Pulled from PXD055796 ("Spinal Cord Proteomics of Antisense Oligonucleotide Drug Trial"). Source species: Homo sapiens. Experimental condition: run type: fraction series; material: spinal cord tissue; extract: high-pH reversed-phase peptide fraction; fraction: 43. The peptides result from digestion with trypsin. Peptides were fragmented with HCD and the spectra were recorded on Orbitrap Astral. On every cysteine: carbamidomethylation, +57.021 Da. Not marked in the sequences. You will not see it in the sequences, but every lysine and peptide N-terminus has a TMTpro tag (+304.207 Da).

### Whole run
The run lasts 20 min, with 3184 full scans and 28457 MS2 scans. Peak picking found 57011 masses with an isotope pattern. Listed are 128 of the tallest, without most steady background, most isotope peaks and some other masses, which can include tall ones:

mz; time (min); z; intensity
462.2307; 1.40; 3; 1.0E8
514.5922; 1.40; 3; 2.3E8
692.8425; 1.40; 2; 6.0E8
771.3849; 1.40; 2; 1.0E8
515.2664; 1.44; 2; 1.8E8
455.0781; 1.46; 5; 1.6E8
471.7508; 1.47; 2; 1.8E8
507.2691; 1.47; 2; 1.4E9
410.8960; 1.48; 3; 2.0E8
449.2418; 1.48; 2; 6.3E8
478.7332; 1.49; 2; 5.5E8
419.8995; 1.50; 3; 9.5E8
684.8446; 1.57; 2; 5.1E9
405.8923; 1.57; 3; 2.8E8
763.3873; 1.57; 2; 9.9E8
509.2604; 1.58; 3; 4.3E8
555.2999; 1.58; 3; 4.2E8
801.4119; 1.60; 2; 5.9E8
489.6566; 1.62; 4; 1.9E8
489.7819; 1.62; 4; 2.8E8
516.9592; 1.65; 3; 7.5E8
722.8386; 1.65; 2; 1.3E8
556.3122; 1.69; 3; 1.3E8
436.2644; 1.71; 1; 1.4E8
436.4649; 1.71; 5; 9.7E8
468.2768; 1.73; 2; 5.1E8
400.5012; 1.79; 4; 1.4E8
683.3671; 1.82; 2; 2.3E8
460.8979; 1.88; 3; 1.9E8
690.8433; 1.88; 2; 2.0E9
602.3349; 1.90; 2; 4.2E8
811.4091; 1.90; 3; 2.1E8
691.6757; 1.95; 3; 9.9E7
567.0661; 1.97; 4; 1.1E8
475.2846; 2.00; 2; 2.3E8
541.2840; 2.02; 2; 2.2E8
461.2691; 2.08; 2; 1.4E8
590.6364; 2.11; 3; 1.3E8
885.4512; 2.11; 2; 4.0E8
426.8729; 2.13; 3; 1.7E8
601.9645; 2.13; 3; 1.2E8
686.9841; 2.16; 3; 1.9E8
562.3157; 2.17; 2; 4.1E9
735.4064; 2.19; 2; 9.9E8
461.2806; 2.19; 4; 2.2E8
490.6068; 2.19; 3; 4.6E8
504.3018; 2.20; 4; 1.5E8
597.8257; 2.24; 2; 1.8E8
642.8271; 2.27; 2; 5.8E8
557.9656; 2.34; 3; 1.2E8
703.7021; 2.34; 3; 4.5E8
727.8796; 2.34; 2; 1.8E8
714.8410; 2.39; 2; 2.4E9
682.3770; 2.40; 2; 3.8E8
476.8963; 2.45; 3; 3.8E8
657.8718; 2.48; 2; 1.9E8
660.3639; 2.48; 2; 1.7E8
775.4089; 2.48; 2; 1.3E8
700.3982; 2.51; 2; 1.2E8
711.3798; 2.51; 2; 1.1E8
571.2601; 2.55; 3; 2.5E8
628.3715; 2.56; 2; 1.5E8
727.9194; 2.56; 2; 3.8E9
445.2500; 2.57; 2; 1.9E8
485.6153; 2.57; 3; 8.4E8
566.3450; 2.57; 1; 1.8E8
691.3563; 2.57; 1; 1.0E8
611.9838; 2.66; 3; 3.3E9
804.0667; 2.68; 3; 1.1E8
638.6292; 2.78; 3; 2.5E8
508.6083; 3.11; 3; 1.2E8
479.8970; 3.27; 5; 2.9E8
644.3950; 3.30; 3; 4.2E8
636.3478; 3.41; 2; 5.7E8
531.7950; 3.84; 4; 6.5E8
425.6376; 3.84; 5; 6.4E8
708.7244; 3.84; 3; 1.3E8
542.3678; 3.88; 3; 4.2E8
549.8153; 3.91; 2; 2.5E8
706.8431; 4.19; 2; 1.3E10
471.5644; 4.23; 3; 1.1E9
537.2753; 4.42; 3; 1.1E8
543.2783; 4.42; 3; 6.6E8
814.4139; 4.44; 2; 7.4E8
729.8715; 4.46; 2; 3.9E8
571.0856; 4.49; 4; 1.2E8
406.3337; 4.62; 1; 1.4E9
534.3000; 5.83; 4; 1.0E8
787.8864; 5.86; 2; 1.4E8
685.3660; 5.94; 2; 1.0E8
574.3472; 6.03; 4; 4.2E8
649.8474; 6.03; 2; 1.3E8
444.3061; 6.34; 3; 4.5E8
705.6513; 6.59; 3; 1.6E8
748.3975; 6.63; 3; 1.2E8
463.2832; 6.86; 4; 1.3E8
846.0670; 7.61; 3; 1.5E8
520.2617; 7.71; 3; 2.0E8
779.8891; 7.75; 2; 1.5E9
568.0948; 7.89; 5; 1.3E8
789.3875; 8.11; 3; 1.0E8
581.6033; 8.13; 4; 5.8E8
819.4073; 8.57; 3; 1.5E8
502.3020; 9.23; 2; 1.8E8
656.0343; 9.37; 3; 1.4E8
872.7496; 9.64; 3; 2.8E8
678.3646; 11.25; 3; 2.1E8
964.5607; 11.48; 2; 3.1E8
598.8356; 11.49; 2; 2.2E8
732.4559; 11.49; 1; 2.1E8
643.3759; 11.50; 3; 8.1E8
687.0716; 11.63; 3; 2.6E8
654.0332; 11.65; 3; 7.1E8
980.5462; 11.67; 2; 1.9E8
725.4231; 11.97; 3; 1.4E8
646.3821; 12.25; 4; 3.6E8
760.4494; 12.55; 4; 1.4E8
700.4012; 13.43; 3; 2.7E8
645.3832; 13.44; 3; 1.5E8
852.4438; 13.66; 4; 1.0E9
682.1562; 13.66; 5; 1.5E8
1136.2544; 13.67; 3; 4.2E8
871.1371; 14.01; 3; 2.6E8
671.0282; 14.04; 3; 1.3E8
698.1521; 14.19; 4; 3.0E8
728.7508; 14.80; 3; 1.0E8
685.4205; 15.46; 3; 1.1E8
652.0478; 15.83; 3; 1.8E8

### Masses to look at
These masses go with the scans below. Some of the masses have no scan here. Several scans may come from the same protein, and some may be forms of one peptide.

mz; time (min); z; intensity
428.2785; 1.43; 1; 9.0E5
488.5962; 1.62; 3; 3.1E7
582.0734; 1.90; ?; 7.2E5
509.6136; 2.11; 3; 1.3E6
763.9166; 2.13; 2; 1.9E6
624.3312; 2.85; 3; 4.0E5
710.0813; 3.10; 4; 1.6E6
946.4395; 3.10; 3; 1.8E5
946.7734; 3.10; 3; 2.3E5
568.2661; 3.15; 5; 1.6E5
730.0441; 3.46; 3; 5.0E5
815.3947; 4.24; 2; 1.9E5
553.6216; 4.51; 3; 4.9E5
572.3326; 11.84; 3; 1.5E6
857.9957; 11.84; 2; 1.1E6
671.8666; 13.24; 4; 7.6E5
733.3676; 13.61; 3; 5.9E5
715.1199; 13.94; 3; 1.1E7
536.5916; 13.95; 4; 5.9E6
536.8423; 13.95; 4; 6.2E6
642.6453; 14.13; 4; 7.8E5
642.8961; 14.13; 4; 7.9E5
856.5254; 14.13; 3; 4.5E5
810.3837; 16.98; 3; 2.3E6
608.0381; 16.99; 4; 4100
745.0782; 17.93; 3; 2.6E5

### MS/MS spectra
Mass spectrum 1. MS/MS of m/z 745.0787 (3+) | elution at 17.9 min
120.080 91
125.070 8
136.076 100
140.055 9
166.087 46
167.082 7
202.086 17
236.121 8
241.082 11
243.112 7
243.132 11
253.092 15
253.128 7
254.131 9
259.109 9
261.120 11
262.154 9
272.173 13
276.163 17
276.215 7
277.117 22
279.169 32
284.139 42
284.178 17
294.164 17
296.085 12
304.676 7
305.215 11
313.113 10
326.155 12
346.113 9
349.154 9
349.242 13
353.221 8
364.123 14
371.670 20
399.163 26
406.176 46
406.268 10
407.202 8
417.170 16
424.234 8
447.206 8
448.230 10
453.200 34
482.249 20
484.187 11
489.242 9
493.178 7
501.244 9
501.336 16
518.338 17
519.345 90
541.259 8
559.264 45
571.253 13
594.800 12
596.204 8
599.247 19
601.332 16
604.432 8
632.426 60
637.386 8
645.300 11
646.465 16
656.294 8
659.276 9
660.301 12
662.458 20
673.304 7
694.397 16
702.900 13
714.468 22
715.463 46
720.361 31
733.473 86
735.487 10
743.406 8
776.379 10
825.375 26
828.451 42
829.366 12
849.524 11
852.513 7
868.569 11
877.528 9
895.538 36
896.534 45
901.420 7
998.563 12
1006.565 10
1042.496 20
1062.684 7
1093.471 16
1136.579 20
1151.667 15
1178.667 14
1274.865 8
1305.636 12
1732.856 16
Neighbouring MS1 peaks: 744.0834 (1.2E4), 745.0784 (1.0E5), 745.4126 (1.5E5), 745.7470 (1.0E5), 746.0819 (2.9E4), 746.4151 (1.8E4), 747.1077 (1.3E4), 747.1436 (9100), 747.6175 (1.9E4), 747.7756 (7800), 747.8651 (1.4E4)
Matched peaks: 120.080: F immonium, 136.076: Y immonium, 166.087: y1, 279.169: y2, 305.215: cleaved tag, 406.268: b1, 417.170: int. QNSS, 501.336: b2-H2O, 519.345: b2, 559.264: int. PWFQ, 604.432: a3, 632.426: b3, 673.304: int. PWFQN, 715.463: b4-H2O, 733.473: b4, 896.534: b5
Peptide: TIITYPWFQNSSVILF 85%
From: Guanine nucleotide-binding protein subunit alpha-11 (GNA11, P29992) (or a close relative)

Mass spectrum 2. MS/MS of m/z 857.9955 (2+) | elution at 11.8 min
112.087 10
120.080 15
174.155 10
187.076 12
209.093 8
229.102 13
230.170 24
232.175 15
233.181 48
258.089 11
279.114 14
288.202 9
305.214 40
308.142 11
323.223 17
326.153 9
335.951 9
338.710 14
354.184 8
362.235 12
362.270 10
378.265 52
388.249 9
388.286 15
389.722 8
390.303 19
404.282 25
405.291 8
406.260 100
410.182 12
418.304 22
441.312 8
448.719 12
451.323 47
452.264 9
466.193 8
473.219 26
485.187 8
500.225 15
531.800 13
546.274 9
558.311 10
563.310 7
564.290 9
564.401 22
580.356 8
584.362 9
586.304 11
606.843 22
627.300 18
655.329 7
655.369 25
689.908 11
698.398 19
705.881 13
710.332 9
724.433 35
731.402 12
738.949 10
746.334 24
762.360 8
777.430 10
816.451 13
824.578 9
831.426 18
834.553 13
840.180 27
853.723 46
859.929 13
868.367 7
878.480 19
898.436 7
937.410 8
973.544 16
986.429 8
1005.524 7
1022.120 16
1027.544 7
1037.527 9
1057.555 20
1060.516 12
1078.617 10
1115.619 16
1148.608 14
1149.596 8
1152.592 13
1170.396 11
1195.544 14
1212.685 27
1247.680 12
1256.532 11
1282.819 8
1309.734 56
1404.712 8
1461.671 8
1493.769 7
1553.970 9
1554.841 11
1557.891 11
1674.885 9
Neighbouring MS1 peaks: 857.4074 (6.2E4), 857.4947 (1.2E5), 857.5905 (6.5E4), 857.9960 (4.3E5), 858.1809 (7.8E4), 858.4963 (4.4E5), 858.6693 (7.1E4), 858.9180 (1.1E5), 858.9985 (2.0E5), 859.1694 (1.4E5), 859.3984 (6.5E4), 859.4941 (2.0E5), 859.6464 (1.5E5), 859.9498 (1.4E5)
Matched peaks: 120.080: F immonium, 305.214: cleaved tag, 326.153: int. PPM, 378.265: a1, 406.260: b1, 451.323: y1, 473.219: int. PPMF, 558.311: y6++, 564.401: y2, 586.304: int. PPMFL, 606.843: y7++, 655.369: y8++, 724.433: y3, 731.402: b4, 746.334: int. PPMFLC, 878.480: b5, 973.544: b6-H2O, 1115.619: y6, 1212.685: y7, 1309.734: y8
Peptide: TPPMFLCIK 99%
From: Nuclear receptor coactivator 7 (NCOA7, Q8NI08)

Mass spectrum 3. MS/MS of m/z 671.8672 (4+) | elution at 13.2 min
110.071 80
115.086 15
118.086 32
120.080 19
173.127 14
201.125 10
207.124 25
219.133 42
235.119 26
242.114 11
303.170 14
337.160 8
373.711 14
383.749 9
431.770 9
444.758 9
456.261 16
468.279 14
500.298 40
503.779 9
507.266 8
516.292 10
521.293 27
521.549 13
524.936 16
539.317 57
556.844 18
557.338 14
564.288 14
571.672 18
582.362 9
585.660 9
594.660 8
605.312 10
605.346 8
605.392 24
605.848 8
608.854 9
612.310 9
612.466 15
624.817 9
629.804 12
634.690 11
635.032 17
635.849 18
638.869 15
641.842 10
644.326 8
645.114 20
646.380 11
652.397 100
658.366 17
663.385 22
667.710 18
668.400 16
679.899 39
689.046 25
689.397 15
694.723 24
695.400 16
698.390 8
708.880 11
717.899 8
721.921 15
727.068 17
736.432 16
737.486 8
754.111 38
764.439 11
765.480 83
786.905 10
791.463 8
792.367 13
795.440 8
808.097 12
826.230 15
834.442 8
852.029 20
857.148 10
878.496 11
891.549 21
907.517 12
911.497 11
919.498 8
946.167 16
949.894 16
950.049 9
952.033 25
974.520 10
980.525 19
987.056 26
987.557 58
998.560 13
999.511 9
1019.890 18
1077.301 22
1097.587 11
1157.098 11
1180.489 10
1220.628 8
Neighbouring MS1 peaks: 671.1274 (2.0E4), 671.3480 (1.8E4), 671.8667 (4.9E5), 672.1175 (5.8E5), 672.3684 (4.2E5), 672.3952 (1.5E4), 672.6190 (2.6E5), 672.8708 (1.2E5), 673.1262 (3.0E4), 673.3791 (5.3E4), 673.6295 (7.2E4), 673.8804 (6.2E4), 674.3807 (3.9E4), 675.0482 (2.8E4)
Matched peaks: 110.071: H immonium, 118.086: y1, 120.080: F immonium, 201.125: y2-H2O, 219.133: y2, 337.160: int. HQA, 468.279: b1, 500.298: b6++, 524.936: y14+++, 539.317: b2, 556.844: b7++, 612.310: int. PHLYT, 634.690: b13+++, 652.397: b3, 658.366: b14+++, 679.899: b9-H2O++, 736.432: b10-H2O++, 737.486: a4, 765.480: b4, 786.905: y14++, 834.442: y15-H2O++, 878.496: b12-H2O++, 987.056: b14++, 987.557: b14++ 13C
Peptide: YALLPHLYTLFHQAHVAGETV 99%
From: Lysosomal alpha-glucosidase (GAA, P10253)

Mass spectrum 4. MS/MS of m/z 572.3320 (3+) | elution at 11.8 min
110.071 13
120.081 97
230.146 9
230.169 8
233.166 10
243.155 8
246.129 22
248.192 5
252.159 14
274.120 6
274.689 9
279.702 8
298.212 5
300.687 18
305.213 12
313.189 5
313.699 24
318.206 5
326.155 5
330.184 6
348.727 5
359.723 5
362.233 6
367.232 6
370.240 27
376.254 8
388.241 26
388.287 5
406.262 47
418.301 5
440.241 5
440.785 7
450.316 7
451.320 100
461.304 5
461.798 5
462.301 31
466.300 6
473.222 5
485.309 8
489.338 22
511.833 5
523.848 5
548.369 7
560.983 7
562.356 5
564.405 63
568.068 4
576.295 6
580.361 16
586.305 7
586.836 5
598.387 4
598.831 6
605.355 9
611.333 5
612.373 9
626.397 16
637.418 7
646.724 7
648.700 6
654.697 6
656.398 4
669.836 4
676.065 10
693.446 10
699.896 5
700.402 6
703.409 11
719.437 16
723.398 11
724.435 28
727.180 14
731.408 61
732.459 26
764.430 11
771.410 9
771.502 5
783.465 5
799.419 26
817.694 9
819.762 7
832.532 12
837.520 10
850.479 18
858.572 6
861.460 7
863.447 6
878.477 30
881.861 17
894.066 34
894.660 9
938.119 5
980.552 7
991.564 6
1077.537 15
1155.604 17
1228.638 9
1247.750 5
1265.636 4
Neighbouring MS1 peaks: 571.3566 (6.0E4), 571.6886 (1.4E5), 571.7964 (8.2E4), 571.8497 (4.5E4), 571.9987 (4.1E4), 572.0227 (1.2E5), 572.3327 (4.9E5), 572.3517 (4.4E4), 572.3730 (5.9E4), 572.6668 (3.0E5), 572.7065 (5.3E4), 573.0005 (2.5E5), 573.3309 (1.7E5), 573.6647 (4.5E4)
The same neutral mass as scan 2, at another charge and at about the same time. The peaks in common include that scan's b1, b4, b5, y1, y2 and y3.
Matched peaks: 120.081: F immonium, 305.213: cleaved tag, 326.155: int. PPM, 406.262: b1, 451.320: y1, 473.222: int. PPMF, 485.309: b2-H2O, 564.405: y2, 586.305: int. PPMFL, 703.409: a4, 724.435: y3, 731.408: b4, 837.520: y4, 850.479: a5, 878.477: b5, 991.564: b6
Peptide: TPPMFLCIK 99%
From: Nuclear receptor coactivator 7 (NCOA7, Q8NI08)

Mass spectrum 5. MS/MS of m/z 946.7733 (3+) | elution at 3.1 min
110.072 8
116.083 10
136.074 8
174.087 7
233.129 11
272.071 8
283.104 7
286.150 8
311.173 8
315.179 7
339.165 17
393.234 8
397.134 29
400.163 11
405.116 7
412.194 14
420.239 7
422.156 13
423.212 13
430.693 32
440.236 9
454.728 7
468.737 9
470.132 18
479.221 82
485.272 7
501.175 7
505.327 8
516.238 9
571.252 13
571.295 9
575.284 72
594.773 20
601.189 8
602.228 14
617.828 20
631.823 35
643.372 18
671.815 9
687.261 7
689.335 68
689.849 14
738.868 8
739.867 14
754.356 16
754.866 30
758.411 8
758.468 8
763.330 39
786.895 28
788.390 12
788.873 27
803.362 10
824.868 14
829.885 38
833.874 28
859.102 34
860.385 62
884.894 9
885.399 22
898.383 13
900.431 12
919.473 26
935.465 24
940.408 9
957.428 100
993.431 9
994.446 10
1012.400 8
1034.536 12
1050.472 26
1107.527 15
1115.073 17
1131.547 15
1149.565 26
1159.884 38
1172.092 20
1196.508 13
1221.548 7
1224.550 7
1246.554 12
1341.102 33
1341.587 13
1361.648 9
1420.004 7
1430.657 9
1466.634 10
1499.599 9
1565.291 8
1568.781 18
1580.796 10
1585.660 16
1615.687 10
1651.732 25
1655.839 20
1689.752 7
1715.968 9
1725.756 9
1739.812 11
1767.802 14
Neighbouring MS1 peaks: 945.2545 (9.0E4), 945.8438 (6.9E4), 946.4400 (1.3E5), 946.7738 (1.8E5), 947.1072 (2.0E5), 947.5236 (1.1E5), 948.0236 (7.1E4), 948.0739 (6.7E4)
Matched peaks: 110.072: H immonium, 136.074: Y immonium, 286.150: y2-NH3, 423.212: y3-NH3, 430.693: y6++, 440.236: y3, 479.221: y7++, 575.284: b7++, 631.823: b8++, 689.335: b9++, 758.411: b4-NH3, 763.330: y5, 824.868: b11-H2O++, 833.874: b11++, 860.385: y6, 935.465: b5, 940.408: y7-NH3, 957.428: y7, 1034.536: b6, 1131.547: b7-H2O, 1149.565: b7, 1767.802: b12
Peptide: RGEQCVDIDECTIPPYCHQR as its M+1 isotope 99%
From: EGF-containing fibulin-like extracellular matrix protein 1 (EFEMP1, Q12805)

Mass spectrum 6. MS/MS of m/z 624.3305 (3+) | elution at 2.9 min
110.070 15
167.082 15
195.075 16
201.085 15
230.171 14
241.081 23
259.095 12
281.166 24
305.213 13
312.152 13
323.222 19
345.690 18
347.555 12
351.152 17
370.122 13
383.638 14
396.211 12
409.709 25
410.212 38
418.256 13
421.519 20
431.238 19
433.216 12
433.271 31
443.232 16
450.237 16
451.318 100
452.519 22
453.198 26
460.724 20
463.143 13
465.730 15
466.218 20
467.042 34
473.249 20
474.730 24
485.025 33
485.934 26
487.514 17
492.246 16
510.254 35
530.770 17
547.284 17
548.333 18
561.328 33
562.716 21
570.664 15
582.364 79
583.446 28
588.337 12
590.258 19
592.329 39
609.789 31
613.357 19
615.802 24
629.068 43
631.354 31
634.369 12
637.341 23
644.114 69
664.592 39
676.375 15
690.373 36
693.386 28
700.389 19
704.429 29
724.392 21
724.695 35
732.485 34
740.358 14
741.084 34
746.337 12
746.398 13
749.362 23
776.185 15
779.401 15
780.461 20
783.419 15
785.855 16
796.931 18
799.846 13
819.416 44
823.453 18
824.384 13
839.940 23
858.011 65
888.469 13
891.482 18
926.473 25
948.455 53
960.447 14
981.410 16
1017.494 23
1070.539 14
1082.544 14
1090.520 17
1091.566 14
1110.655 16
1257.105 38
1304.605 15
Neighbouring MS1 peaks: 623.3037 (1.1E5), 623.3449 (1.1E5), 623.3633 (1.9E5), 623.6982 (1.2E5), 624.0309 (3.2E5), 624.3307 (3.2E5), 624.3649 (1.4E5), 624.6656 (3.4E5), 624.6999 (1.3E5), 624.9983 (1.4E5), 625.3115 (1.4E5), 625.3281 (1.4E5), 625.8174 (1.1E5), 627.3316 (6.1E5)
Matched peaks: 305.213: cleaved tag, 433.271: b1, 451.318: y1, 561.328: b2, 582.364: y2, 690.373: b3, 693.386: y3-NH3, 819.416: b4, 948.455: b5, 1090.520: b7
Peptide: QQEEEAAAQMK 99%
From: Regulator of nonsense transcripts 2 (UPF2, Q9HAU5)

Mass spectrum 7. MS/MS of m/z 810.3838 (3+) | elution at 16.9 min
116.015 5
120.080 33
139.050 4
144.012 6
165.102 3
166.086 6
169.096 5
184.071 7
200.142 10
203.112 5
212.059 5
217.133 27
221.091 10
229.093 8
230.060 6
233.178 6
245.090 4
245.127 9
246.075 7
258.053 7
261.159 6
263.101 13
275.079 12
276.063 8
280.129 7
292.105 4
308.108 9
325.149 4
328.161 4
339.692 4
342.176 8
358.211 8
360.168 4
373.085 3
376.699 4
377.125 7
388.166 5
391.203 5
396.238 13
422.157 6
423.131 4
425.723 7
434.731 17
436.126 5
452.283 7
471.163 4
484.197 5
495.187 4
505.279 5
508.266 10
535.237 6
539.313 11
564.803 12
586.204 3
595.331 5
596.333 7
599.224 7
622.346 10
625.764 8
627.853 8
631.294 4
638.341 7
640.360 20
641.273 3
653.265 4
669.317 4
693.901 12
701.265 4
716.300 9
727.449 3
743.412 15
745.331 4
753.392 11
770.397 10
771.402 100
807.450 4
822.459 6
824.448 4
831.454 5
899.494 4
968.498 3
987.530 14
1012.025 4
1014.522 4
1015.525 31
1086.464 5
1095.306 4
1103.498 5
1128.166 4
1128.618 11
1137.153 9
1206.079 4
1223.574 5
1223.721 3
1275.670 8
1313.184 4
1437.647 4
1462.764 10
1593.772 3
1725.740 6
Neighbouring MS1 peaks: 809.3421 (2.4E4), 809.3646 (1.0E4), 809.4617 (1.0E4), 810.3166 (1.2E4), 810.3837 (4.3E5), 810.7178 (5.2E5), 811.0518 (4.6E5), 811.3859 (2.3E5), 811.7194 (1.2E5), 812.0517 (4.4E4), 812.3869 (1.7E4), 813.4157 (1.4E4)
Matched peaks: 120.080: F immonium, 166.086: y1, 263.101: y2-NH3, 280.129: y2, 328.161: int. NNV, 342.176: int. NIN, 358.211: int. PFL, 388.166: int. CNI, 423.131: y3-NH3, 452.283: b1, 505.279: int. PFLF, 539.313: b2, 622.346: b3-H2O, 640.360: b3, 653.265: y5, 743.412: a4, 753.392: b4-H2O, 771.402: b4, 987.530: a6, 1015.525: b6, 1128.618: b7, 1275.670: b8
Peptide: FSTMPFLFCNINNVCNF 99%
From: Collagen alpha-1(IV) chain (COL4A1, P02462)

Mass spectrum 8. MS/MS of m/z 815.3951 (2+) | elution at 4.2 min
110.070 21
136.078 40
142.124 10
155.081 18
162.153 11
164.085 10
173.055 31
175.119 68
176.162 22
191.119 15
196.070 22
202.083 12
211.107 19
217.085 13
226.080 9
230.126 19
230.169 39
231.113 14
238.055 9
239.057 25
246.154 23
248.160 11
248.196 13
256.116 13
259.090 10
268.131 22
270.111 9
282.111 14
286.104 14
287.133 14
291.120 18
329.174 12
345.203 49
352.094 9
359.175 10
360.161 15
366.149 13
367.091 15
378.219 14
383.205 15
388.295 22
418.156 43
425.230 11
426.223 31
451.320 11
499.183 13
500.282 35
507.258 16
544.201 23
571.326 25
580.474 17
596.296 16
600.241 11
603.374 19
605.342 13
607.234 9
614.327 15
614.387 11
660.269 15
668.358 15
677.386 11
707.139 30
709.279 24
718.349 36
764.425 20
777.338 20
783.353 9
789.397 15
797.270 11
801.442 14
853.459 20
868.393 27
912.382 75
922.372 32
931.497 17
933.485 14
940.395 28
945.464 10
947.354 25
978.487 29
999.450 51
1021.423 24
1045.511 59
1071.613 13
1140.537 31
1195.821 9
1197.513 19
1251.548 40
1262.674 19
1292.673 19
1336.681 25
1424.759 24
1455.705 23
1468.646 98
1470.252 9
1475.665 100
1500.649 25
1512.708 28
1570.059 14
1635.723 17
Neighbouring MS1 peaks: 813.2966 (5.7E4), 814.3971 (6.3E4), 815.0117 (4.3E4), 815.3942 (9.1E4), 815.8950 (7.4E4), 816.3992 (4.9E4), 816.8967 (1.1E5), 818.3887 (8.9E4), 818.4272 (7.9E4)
Matched peaks: 136.078: Y immonium, 175.119: y1, 246.154: y2, 603.374: b3, 912.382: y7, 978.487: b6, 1197.513: y10
Peptide: QGLDEMYNEAR 90%
From: RUN and FYVE domain-containing protein 2 (RUFY2, Q8WXA3)

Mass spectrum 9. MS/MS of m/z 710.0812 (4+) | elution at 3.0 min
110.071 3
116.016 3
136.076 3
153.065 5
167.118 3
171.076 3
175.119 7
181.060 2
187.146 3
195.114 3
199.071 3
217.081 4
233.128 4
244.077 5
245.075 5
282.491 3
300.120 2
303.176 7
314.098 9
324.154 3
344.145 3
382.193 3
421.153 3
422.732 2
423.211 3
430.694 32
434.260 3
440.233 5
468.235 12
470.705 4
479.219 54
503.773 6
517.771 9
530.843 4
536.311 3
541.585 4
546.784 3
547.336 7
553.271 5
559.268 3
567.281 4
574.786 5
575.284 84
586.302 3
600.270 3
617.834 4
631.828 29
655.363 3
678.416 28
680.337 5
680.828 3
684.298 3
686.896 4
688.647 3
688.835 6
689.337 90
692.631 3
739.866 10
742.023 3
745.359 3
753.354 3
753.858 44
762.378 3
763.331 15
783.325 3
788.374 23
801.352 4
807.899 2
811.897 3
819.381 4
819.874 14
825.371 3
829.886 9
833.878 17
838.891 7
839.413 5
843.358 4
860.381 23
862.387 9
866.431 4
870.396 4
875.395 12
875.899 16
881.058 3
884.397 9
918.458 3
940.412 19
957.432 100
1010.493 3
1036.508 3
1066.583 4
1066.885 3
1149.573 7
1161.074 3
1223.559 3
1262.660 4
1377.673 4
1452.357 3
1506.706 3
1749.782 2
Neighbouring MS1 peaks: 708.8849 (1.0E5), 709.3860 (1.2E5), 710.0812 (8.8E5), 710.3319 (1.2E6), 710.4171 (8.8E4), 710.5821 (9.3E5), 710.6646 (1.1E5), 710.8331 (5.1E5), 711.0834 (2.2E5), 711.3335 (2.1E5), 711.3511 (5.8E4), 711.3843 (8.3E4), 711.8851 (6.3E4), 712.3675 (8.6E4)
Matched peaks: 110.071: H immonium, 136.076: Y immonium, 167.118: int. PP-CO, 175.119: y1, 195.114: int. PP, 217.081: int. DE-CO, 245.075: int. DE, 303.176: y2, 344.145: int. DID, 421.153: int. PYC, 423.211: y3-NH3, 430.694: y6++, 440.233: y3, 468.235: b5++, 470.705: y7-NH3++, 479.219: y7++, 517.771: b6++, 575.284: b7++, 600.270: y4, 631.828: b8++, 680.337: b9-H2O++, 680.828: b9-NH3++, 689.337: b9++, 745.359: b10-NH3++, 753.858: b10++, 763.331: y5, 783.325: int. PPYCHQ, 825.371: b11-NH3++, 833.878: b11++, 843.358: y6-NH3, 860.381: y6, 875.395: b12-H2O++, 875.899: b12-NH3++, 884.397: b12++, 940.412: y7-NH3, 957.432: y7, 1149.573: b7, 1262.660: b8, 1377.673: b9, 1506.706: b10, 1749.782: b12-H2O
Peptide: RGEQCVDIDECTIPPYCHQR 99%
From: EGF-containing fibulin-like extracellular matrix protein 1 (EFEMP1, Q12805)

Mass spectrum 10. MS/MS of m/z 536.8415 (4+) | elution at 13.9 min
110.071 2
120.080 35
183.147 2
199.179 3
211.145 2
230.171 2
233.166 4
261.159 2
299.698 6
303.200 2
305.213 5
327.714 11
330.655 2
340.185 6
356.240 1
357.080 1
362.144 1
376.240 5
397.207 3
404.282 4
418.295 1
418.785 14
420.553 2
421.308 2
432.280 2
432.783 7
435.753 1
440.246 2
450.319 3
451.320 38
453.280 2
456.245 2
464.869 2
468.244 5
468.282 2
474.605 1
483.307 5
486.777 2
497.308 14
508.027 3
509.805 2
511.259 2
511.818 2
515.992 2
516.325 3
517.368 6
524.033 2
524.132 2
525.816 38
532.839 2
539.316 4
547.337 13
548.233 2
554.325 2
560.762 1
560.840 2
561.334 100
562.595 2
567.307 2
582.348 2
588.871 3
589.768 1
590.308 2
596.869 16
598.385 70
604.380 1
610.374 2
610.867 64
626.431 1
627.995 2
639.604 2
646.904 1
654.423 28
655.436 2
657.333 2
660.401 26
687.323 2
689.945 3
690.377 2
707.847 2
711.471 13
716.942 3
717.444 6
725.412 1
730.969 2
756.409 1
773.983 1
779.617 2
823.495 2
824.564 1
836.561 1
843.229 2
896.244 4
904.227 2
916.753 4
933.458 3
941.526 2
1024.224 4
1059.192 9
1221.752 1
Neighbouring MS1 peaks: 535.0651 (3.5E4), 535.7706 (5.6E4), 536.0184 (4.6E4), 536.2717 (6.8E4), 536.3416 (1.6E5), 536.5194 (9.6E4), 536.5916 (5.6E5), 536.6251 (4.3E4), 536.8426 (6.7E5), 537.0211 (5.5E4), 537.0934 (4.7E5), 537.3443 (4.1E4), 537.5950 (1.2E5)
Matched peaks: 110.071: H immonium, 120.080: F immonium, 183.147: int. PL-CO, 211.145: int. PL, 233.166: int. IF-CO, 261.159: int. IF, 299.698: y2++, 305.213: cleaved tag, 327.714: b3++, 340.185: int. PLE, 356.240: y3++, 376.240: b4++, 397.207: int. PLEG, 404.282: b1, 432.783: b5++, 451.320: y1, 468.244: int. PLEGA, 497.308: b6++, 517.368: b2, 525.816: b7++, 561.334: b8++, 598.385: y2, 610.867: b9++, 626.431: a3, 654.423: b3, 660.401: b10++, 711.471: y3, 716.942: b11++, 717.444: b11++ 13C, 824.564: y4
Peptide: VLHPLEGAVVIIFK as its M+1 isotope 99%
From: CD166 antigen (ALCAM, Q13740)

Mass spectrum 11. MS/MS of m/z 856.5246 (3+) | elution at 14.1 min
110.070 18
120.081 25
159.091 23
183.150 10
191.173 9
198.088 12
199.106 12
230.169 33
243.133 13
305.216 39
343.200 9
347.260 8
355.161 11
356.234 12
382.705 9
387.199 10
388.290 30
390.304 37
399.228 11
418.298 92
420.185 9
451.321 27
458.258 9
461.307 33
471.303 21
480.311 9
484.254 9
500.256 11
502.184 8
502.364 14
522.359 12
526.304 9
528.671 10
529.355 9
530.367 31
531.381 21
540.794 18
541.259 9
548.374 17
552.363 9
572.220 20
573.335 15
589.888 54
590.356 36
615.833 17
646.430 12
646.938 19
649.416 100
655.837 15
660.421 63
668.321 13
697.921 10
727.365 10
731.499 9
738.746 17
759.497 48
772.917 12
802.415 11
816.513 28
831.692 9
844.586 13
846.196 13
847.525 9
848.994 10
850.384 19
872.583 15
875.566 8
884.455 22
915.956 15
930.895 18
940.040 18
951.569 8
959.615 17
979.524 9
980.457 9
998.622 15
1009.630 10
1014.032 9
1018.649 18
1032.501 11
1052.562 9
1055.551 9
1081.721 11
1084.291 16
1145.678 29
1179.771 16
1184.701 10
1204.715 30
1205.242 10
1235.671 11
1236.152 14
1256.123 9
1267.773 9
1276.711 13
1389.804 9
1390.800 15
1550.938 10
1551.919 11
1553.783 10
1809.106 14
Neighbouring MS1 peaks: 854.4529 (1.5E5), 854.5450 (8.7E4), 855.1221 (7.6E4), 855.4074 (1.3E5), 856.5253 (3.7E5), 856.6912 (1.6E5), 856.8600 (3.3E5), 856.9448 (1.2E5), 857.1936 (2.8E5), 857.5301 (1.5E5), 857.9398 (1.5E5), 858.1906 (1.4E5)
Matched peaks: 305.216: cleaved tag, 390.304: a1, 418.298: b1, 451.321: y1, 531.381: b2, 552.363: y2, 589.888: y5++, 646.430: y6++, 649.416: y3, 660.421: b3, 731.499: a4, 759.497: b4, 844.586: a5, 872.583: b5, 951.569: b12-NH3++, 959.615: b6, 998.622: b7-H2O, 1081.721: y4, 1145.678: b8, 1276.711: b9, 1389.804: b10, 1390.800: b10 13C, 1551.919: y8, 1809.106: y11
Peptide: LLEVLSGEMLPKPTK 99%
From: Spectrin beta chain, erythrocytic (SPTB, P11277)

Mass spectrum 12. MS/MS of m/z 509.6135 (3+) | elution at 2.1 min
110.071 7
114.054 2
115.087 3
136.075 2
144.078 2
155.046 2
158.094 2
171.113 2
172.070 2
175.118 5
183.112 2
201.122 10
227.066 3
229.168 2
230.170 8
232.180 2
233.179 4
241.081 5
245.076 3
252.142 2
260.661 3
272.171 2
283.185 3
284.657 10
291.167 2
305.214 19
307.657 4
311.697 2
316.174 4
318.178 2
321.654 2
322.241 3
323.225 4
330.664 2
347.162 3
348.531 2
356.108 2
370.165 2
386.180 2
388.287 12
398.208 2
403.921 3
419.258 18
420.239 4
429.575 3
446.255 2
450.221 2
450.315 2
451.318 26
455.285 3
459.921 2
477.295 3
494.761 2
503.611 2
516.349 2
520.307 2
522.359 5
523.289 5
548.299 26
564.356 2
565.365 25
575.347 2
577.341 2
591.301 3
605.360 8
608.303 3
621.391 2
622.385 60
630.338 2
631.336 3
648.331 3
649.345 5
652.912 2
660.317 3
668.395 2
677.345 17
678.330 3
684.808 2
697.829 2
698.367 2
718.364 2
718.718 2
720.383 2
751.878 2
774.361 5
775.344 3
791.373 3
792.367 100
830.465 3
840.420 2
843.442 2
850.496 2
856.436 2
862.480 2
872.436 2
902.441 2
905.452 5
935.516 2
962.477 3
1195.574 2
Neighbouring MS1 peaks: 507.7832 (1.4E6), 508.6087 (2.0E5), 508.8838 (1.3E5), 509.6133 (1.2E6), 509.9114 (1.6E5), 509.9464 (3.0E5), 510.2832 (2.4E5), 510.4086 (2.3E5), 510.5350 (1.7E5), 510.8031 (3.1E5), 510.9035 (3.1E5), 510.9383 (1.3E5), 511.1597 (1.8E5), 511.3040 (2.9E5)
Matched peaks: 144.078: int. GN-CO, 171.113: int. IG, 172.070: int. GN, 227.066: int. ED-H2O, 245.076: int. ED, 283.185: y2++, 305.214: cleaved tag, 311.697: y3++, 419.258: b1, 451.318: y1, 503.611: parent-H2O+++, 520.307: a2, 548.299: b2, 565.365: y2, 605.360: y3-NH3, 622.385: y3, 649.345: a3, 660.317: b3-NH3, 677.345: b3, 774.361: b4-H2O, 775.344: b4-NH3, 792.367: b4, 850.496: y5, 905.452: b5, 962.477: b6
Peptide: NEEDIGNK 99%
From: RUN and FYVE domain-containing protein 2 (RUFY2, Q8WXA3)

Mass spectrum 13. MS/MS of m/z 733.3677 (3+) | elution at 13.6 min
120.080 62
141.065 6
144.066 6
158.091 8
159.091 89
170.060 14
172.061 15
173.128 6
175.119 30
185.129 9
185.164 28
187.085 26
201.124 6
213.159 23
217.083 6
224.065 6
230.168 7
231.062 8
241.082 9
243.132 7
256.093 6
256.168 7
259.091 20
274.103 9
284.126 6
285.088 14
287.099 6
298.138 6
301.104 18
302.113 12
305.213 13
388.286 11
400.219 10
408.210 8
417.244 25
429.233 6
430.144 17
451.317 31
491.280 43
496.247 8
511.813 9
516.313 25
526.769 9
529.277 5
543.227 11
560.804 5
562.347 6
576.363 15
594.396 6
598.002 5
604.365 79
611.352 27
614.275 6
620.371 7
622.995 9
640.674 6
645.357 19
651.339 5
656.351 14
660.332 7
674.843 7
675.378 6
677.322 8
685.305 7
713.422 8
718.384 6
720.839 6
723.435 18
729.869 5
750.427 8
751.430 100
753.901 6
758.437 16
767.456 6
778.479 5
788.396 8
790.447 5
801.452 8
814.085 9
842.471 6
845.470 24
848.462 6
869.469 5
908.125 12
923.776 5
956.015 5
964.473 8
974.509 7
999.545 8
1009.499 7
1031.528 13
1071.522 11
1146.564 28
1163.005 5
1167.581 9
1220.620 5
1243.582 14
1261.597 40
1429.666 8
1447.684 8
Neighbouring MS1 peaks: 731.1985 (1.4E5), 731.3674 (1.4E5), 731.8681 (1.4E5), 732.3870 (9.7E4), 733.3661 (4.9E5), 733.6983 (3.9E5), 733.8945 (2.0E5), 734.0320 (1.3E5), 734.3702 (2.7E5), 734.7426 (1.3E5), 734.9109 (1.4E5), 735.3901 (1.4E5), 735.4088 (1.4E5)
Matched peaks: 120.080: F immonium, 158.091: y1-NH3, 159.091: W immonium, 173.128: int. SL-CO, 175.119: y1, 185.164: int. VL-CO, 201.124: int. SL, 213.159: int. VL, 217.083: int. ES, 231.062: int. DD, 243.132: int. EL, 256.093: int. GES-H2O, 274.103: int. GES, 302.113: int. WD, 305.213: cleaved tag, 400.219: y3-NH3, 417.244: y3, 429.233: int. SLEV, 491.280: b2, 516.313: y4, 576.363: a3, 604.365: b3, 645.357: y5, 723.435: a4, 751.430: b4, 758.437: y6, 845.470: y7, 974.509: y8, 1031.528: y9, 1146.564: y10, 1167.581: b7, 1243.582: y11-H2O, 1261.597: y11, 1429.666: y12-H2O, 1447.684: y12
Peptide: GELFWDDGESLEVLER 99%
From: Lysosomal alpha-glucosidase (GAA, P10253)

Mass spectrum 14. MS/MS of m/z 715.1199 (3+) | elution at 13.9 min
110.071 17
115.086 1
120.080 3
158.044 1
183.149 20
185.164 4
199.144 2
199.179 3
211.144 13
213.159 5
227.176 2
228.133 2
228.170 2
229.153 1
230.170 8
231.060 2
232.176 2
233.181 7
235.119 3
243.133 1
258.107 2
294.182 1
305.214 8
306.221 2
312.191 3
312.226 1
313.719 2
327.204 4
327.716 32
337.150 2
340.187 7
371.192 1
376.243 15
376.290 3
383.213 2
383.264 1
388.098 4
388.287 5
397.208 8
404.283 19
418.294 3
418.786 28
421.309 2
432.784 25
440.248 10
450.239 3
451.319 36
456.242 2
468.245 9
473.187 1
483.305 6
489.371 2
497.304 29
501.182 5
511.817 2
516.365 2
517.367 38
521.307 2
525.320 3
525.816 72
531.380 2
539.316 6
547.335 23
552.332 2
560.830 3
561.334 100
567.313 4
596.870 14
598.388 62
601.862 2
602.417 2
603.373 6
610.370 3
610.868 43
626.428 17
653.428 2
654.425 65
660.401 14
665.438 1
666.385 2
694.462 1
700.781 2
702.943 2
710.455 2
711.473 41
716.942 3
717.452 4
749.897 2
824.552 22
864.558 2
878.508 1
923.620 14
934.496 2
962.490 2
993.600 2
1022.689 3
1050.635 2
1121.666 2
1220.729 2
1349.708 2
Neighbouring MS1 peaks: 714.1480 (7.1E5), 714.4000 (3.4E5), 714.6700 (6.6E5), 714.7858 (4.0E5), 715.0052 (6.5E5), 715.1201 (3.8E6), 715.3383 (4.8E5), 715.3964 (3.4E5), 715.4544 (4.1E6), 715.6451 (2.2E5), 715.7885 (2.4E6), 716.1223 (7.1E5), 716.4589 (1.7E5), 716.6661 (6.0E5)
Matched peaks: 110.071: H immonium, 120.080: F immonium, 183.149: int. PL-CO, 185.164: int. VI-CO, 199.144: int. VV, 199.179: int. II-CO, 211.144: int. PL, 213.159: int. VI, 227.176: int. II, 228.133: int. GAV, 235.119: int. HP, 243.133: int. LE, 258.107: int. EGA, 305.214: cleaved tag, 312.226: int. VVI, 327.204: int. GAVV, 327.716: b3++, 340.187: int. PLE, 371.192: int. LEGA, 376.243: b4++, 376.290: a1, 383.264: int. AVVI, 397.208: int. PLEG, 404.283: b1, 432.784: b5++, 451.319: y1, 468.245: int. PLEGA, 489.371: a2, 497.304: b6++, 517.367: b2, 525.816: b7++, 552.332: b8-H2O++, 561.334: b8++, 567.313: int. PLEGAV, 598.388: y2, 601.862: b9-H2O++, 610.868: b9++, 626.428: a3, 654.425: b3, 660.401: b10++, 711.473: y3, 716.942: b11++, 824.552: y4, 864.558: b5, 923.620: y5, 993.600: b6, 1022.689: y6, 1050.635: b7, 1121.666: b8, 1220.729: b9
Peptide: VLHPLEGAVVIIFK 99%
From: CD166 antigen (ALCAM, Q13740)

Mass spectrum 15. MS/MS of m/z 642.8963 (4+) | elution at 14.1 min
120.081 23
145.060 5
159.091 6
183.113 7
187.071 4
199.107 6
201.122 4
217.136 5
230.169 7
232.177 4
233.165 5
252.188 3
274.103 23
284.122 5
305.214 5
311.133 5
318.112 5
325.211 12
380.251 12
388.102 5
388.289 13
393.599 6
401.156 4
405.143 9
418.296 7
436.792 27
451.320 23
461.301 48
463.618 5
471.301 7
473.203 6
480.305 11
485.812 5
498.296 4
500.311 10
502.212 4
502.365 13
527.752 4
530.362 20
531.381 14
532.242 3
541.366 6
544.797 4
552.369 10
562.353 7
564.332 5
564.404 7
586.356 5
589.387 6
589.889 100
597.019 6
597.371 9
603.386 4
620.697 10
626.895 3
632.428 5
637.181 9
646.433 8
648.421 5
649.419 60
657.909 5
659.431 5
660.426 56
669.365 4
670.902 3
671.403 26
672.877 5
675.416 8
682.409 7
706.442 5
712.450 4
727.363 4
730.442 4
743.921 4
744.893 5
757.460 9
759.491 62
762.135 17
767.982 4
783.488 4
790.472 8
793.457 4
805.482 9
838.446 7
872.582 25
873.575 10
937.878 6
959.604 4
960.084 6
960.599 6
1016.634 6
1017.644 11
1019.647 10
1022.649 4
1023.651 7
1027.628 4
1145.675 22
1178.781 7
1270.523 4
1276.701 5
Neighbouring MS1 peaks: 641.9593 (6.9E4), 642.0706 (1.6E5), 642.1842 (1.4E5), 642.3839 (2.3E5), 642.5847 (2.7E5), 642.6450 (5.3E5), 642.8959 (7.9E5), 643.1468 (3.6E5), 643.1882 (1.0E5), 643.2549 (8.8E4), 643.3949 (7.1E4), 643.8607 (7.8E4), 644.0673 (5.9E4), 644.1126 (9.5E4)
Matched peaks: 145.060: int. SG, 183.113: int. LS-H2O, 187.071: int. GE, 199.107: int. PT, 201.122: int. LS, 274.103: int. SGE, 305.214: cleaved tag, 318.112: int. GEM, 325.211: y3++, 393.599: y5+++, 405.143: int. SGEM, 418.296: b1, 451.320: y1, 502.365: int. PK-CO, 530.362: int. PK, 531.381: b2, 541.366: y4++, 552.369: y2, 589.889: y5++, 632.428: a3, 646.433: y6++, 649.419: y3, 660.426: b3, 759.491: b4, 872.582: b5, 959.604: b6, 960.084: b12++, 960.599: b6 13C, 1016.634: b7, 1017.644: b7 13C, 1145.675: b8, 1178.781: y5, 1276.701: b9
Peptide: LLEVLSGEMLPKPTK as its M+1 isotope 99%
From: Spectrin beta chain, erythrocytic (SPTB, P11277)

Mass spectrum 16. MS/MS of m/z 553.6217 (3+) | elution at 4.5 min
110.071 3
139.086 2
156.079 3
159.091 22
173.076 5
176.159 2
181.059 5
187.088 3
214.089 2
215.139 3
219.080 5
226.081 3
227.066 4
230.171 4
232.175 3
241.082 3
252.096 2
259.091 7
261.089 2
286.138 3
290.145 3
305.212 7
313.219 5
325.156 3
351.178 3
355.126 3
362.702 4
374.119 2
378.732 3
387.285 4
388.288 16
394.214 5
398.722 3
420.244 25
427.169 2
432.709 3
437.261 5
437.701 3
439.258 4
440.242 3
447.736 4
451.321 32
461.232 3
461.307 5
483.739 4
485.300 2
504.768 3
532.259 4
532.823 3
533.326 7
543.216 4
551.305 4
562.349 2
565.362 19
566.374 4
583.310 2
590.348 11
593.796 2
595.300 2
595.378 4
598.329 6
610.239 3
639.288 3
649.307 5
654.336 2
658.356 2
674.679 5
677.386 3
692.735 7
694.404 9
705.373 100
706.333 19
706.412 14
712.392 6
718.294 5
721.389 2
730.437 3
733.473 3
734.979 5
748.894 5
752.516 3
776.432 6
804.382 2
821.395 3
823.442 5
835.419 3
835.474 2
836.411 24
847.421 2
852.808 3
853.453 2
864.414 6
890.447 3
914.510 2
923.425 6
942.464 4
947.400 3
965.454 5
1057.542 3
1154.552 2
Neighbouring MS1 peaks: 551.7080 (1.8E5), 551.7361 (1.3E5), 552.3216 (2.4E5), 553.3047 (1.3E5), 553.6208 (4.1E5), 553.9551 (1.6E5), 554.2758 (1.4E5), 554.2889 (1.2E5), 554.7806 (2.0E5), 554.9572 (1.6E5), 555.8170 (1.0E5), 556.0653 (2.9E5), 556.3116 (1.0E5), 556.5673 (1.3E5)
Matched peaks: 286.138: int. LGN[+0.9840], 305.212: cleaved tag, 420.244: b1, 451.321: y1, 533.326: b2, 562.349: a3, 565.362: y2, 590.348: b3, 677.386: y3-NH3, 694.404: y3, 705.373: b4, 823.442: y4, 836.411: b5, 965.454: b6
Peptide: DLGN[+0.9840]MEENK 99%
From: CD166 antigen (ALCAM, Q13740)

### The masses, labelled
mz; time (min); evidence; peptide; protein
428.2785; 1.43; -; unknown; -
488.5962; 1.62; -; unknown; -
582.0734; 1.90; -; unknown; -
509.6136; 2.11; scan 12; NEEDIGNK; RUFY2
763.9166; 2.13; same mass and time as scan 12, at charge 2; NEEDIGNK; RUFY2
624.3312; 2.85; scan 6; QQEEEAAAQMK; UPF2
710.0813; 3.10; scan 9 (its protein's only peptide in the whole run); RGEQCVDIDECTIPPYCHQR; EFEMP1 (rests on one peptide)
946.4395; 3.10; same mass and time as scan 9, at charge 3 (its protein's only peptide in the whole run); RGEQCVDIDECTIPPYCHQR; EFEMP1 (rests on one peptide)
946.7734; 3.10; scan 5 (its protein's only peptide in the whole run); RGEQCVDIDECTIPPYCHQR as its M+1 isotope; EFEMP1 (rests on one peptide)
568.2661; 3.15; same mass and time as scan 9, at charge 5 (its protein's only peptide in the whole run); RGEQCVDIDECTIPPYCHQR; EFEMP1 (rests on one peptide)
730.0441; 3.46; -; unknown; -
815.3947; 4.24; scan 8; QGLDEMYNEAR; RUFY2
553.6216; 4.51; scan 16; DLGN[+0.9840]MEENK; ALCAM
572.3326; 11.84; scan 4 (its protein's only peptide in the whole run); TPPMFLCIK; NCOA7 (rests on one peptide)
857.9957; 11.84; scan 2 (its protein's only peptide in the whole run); TPPMFLCIK; NCOA7 (rests on one peptide)
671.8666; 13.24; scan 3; YALLPHLYTLFHQAHVAGETV; GAA
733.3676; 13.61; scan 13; GELFWDDGESLEVLER; GAA
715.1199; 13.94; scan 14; VLHPLEGAVVIIFK; ALCAM
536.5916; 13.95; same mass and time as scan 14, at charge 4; VLHPLEGAVVIIFK; ALCAM
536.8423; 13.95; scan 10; VLHPLEGAVVIIFK as its M+1 isotope; ALCAM
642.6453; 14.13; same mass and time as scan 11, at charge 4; LLEVLSGEMLPKPTK; SPTB
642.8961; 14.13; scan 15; LLEVLSGEMLPKPTK as its M+1 isotope; SPTB
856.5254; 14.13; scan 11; LLEVLSGEMLPKPTK; SPTB
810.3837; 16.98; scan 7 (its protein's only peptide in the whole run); FSTMPFLFCNINNVCNF; COL4A1 (rests on one peptide)
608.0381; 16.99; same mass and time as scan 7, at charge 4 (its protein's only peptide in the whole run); FSTMPFLFCNINNVCNF; COL4A1 (rests on one peptide)
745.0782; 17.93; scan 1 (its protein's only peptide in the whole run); TIITYPWFQNSSVILF; GNA11 (or a close relative) (rests on one peptide)

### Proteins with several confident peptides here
- Scans 3 and 13: 2 peptides of Lysosomal alpha-glucosidase (GAA, P10253). These scans cover residues 703-723 and 855-870 of its 952 residues.
- Scans 8 and 12: 2 peptides of RUN and FYVE domain-containing protein 2 (RUFY2, Q8WXA3). These scans cover residues 186-193 and 292-302 of its 606 residues.
- Scans 10, 14 and 16: 2 peptides of CD166 antigen (ALCAM, Q13740). These scans cover residues 176-189 and 564-572 of its 583 residues.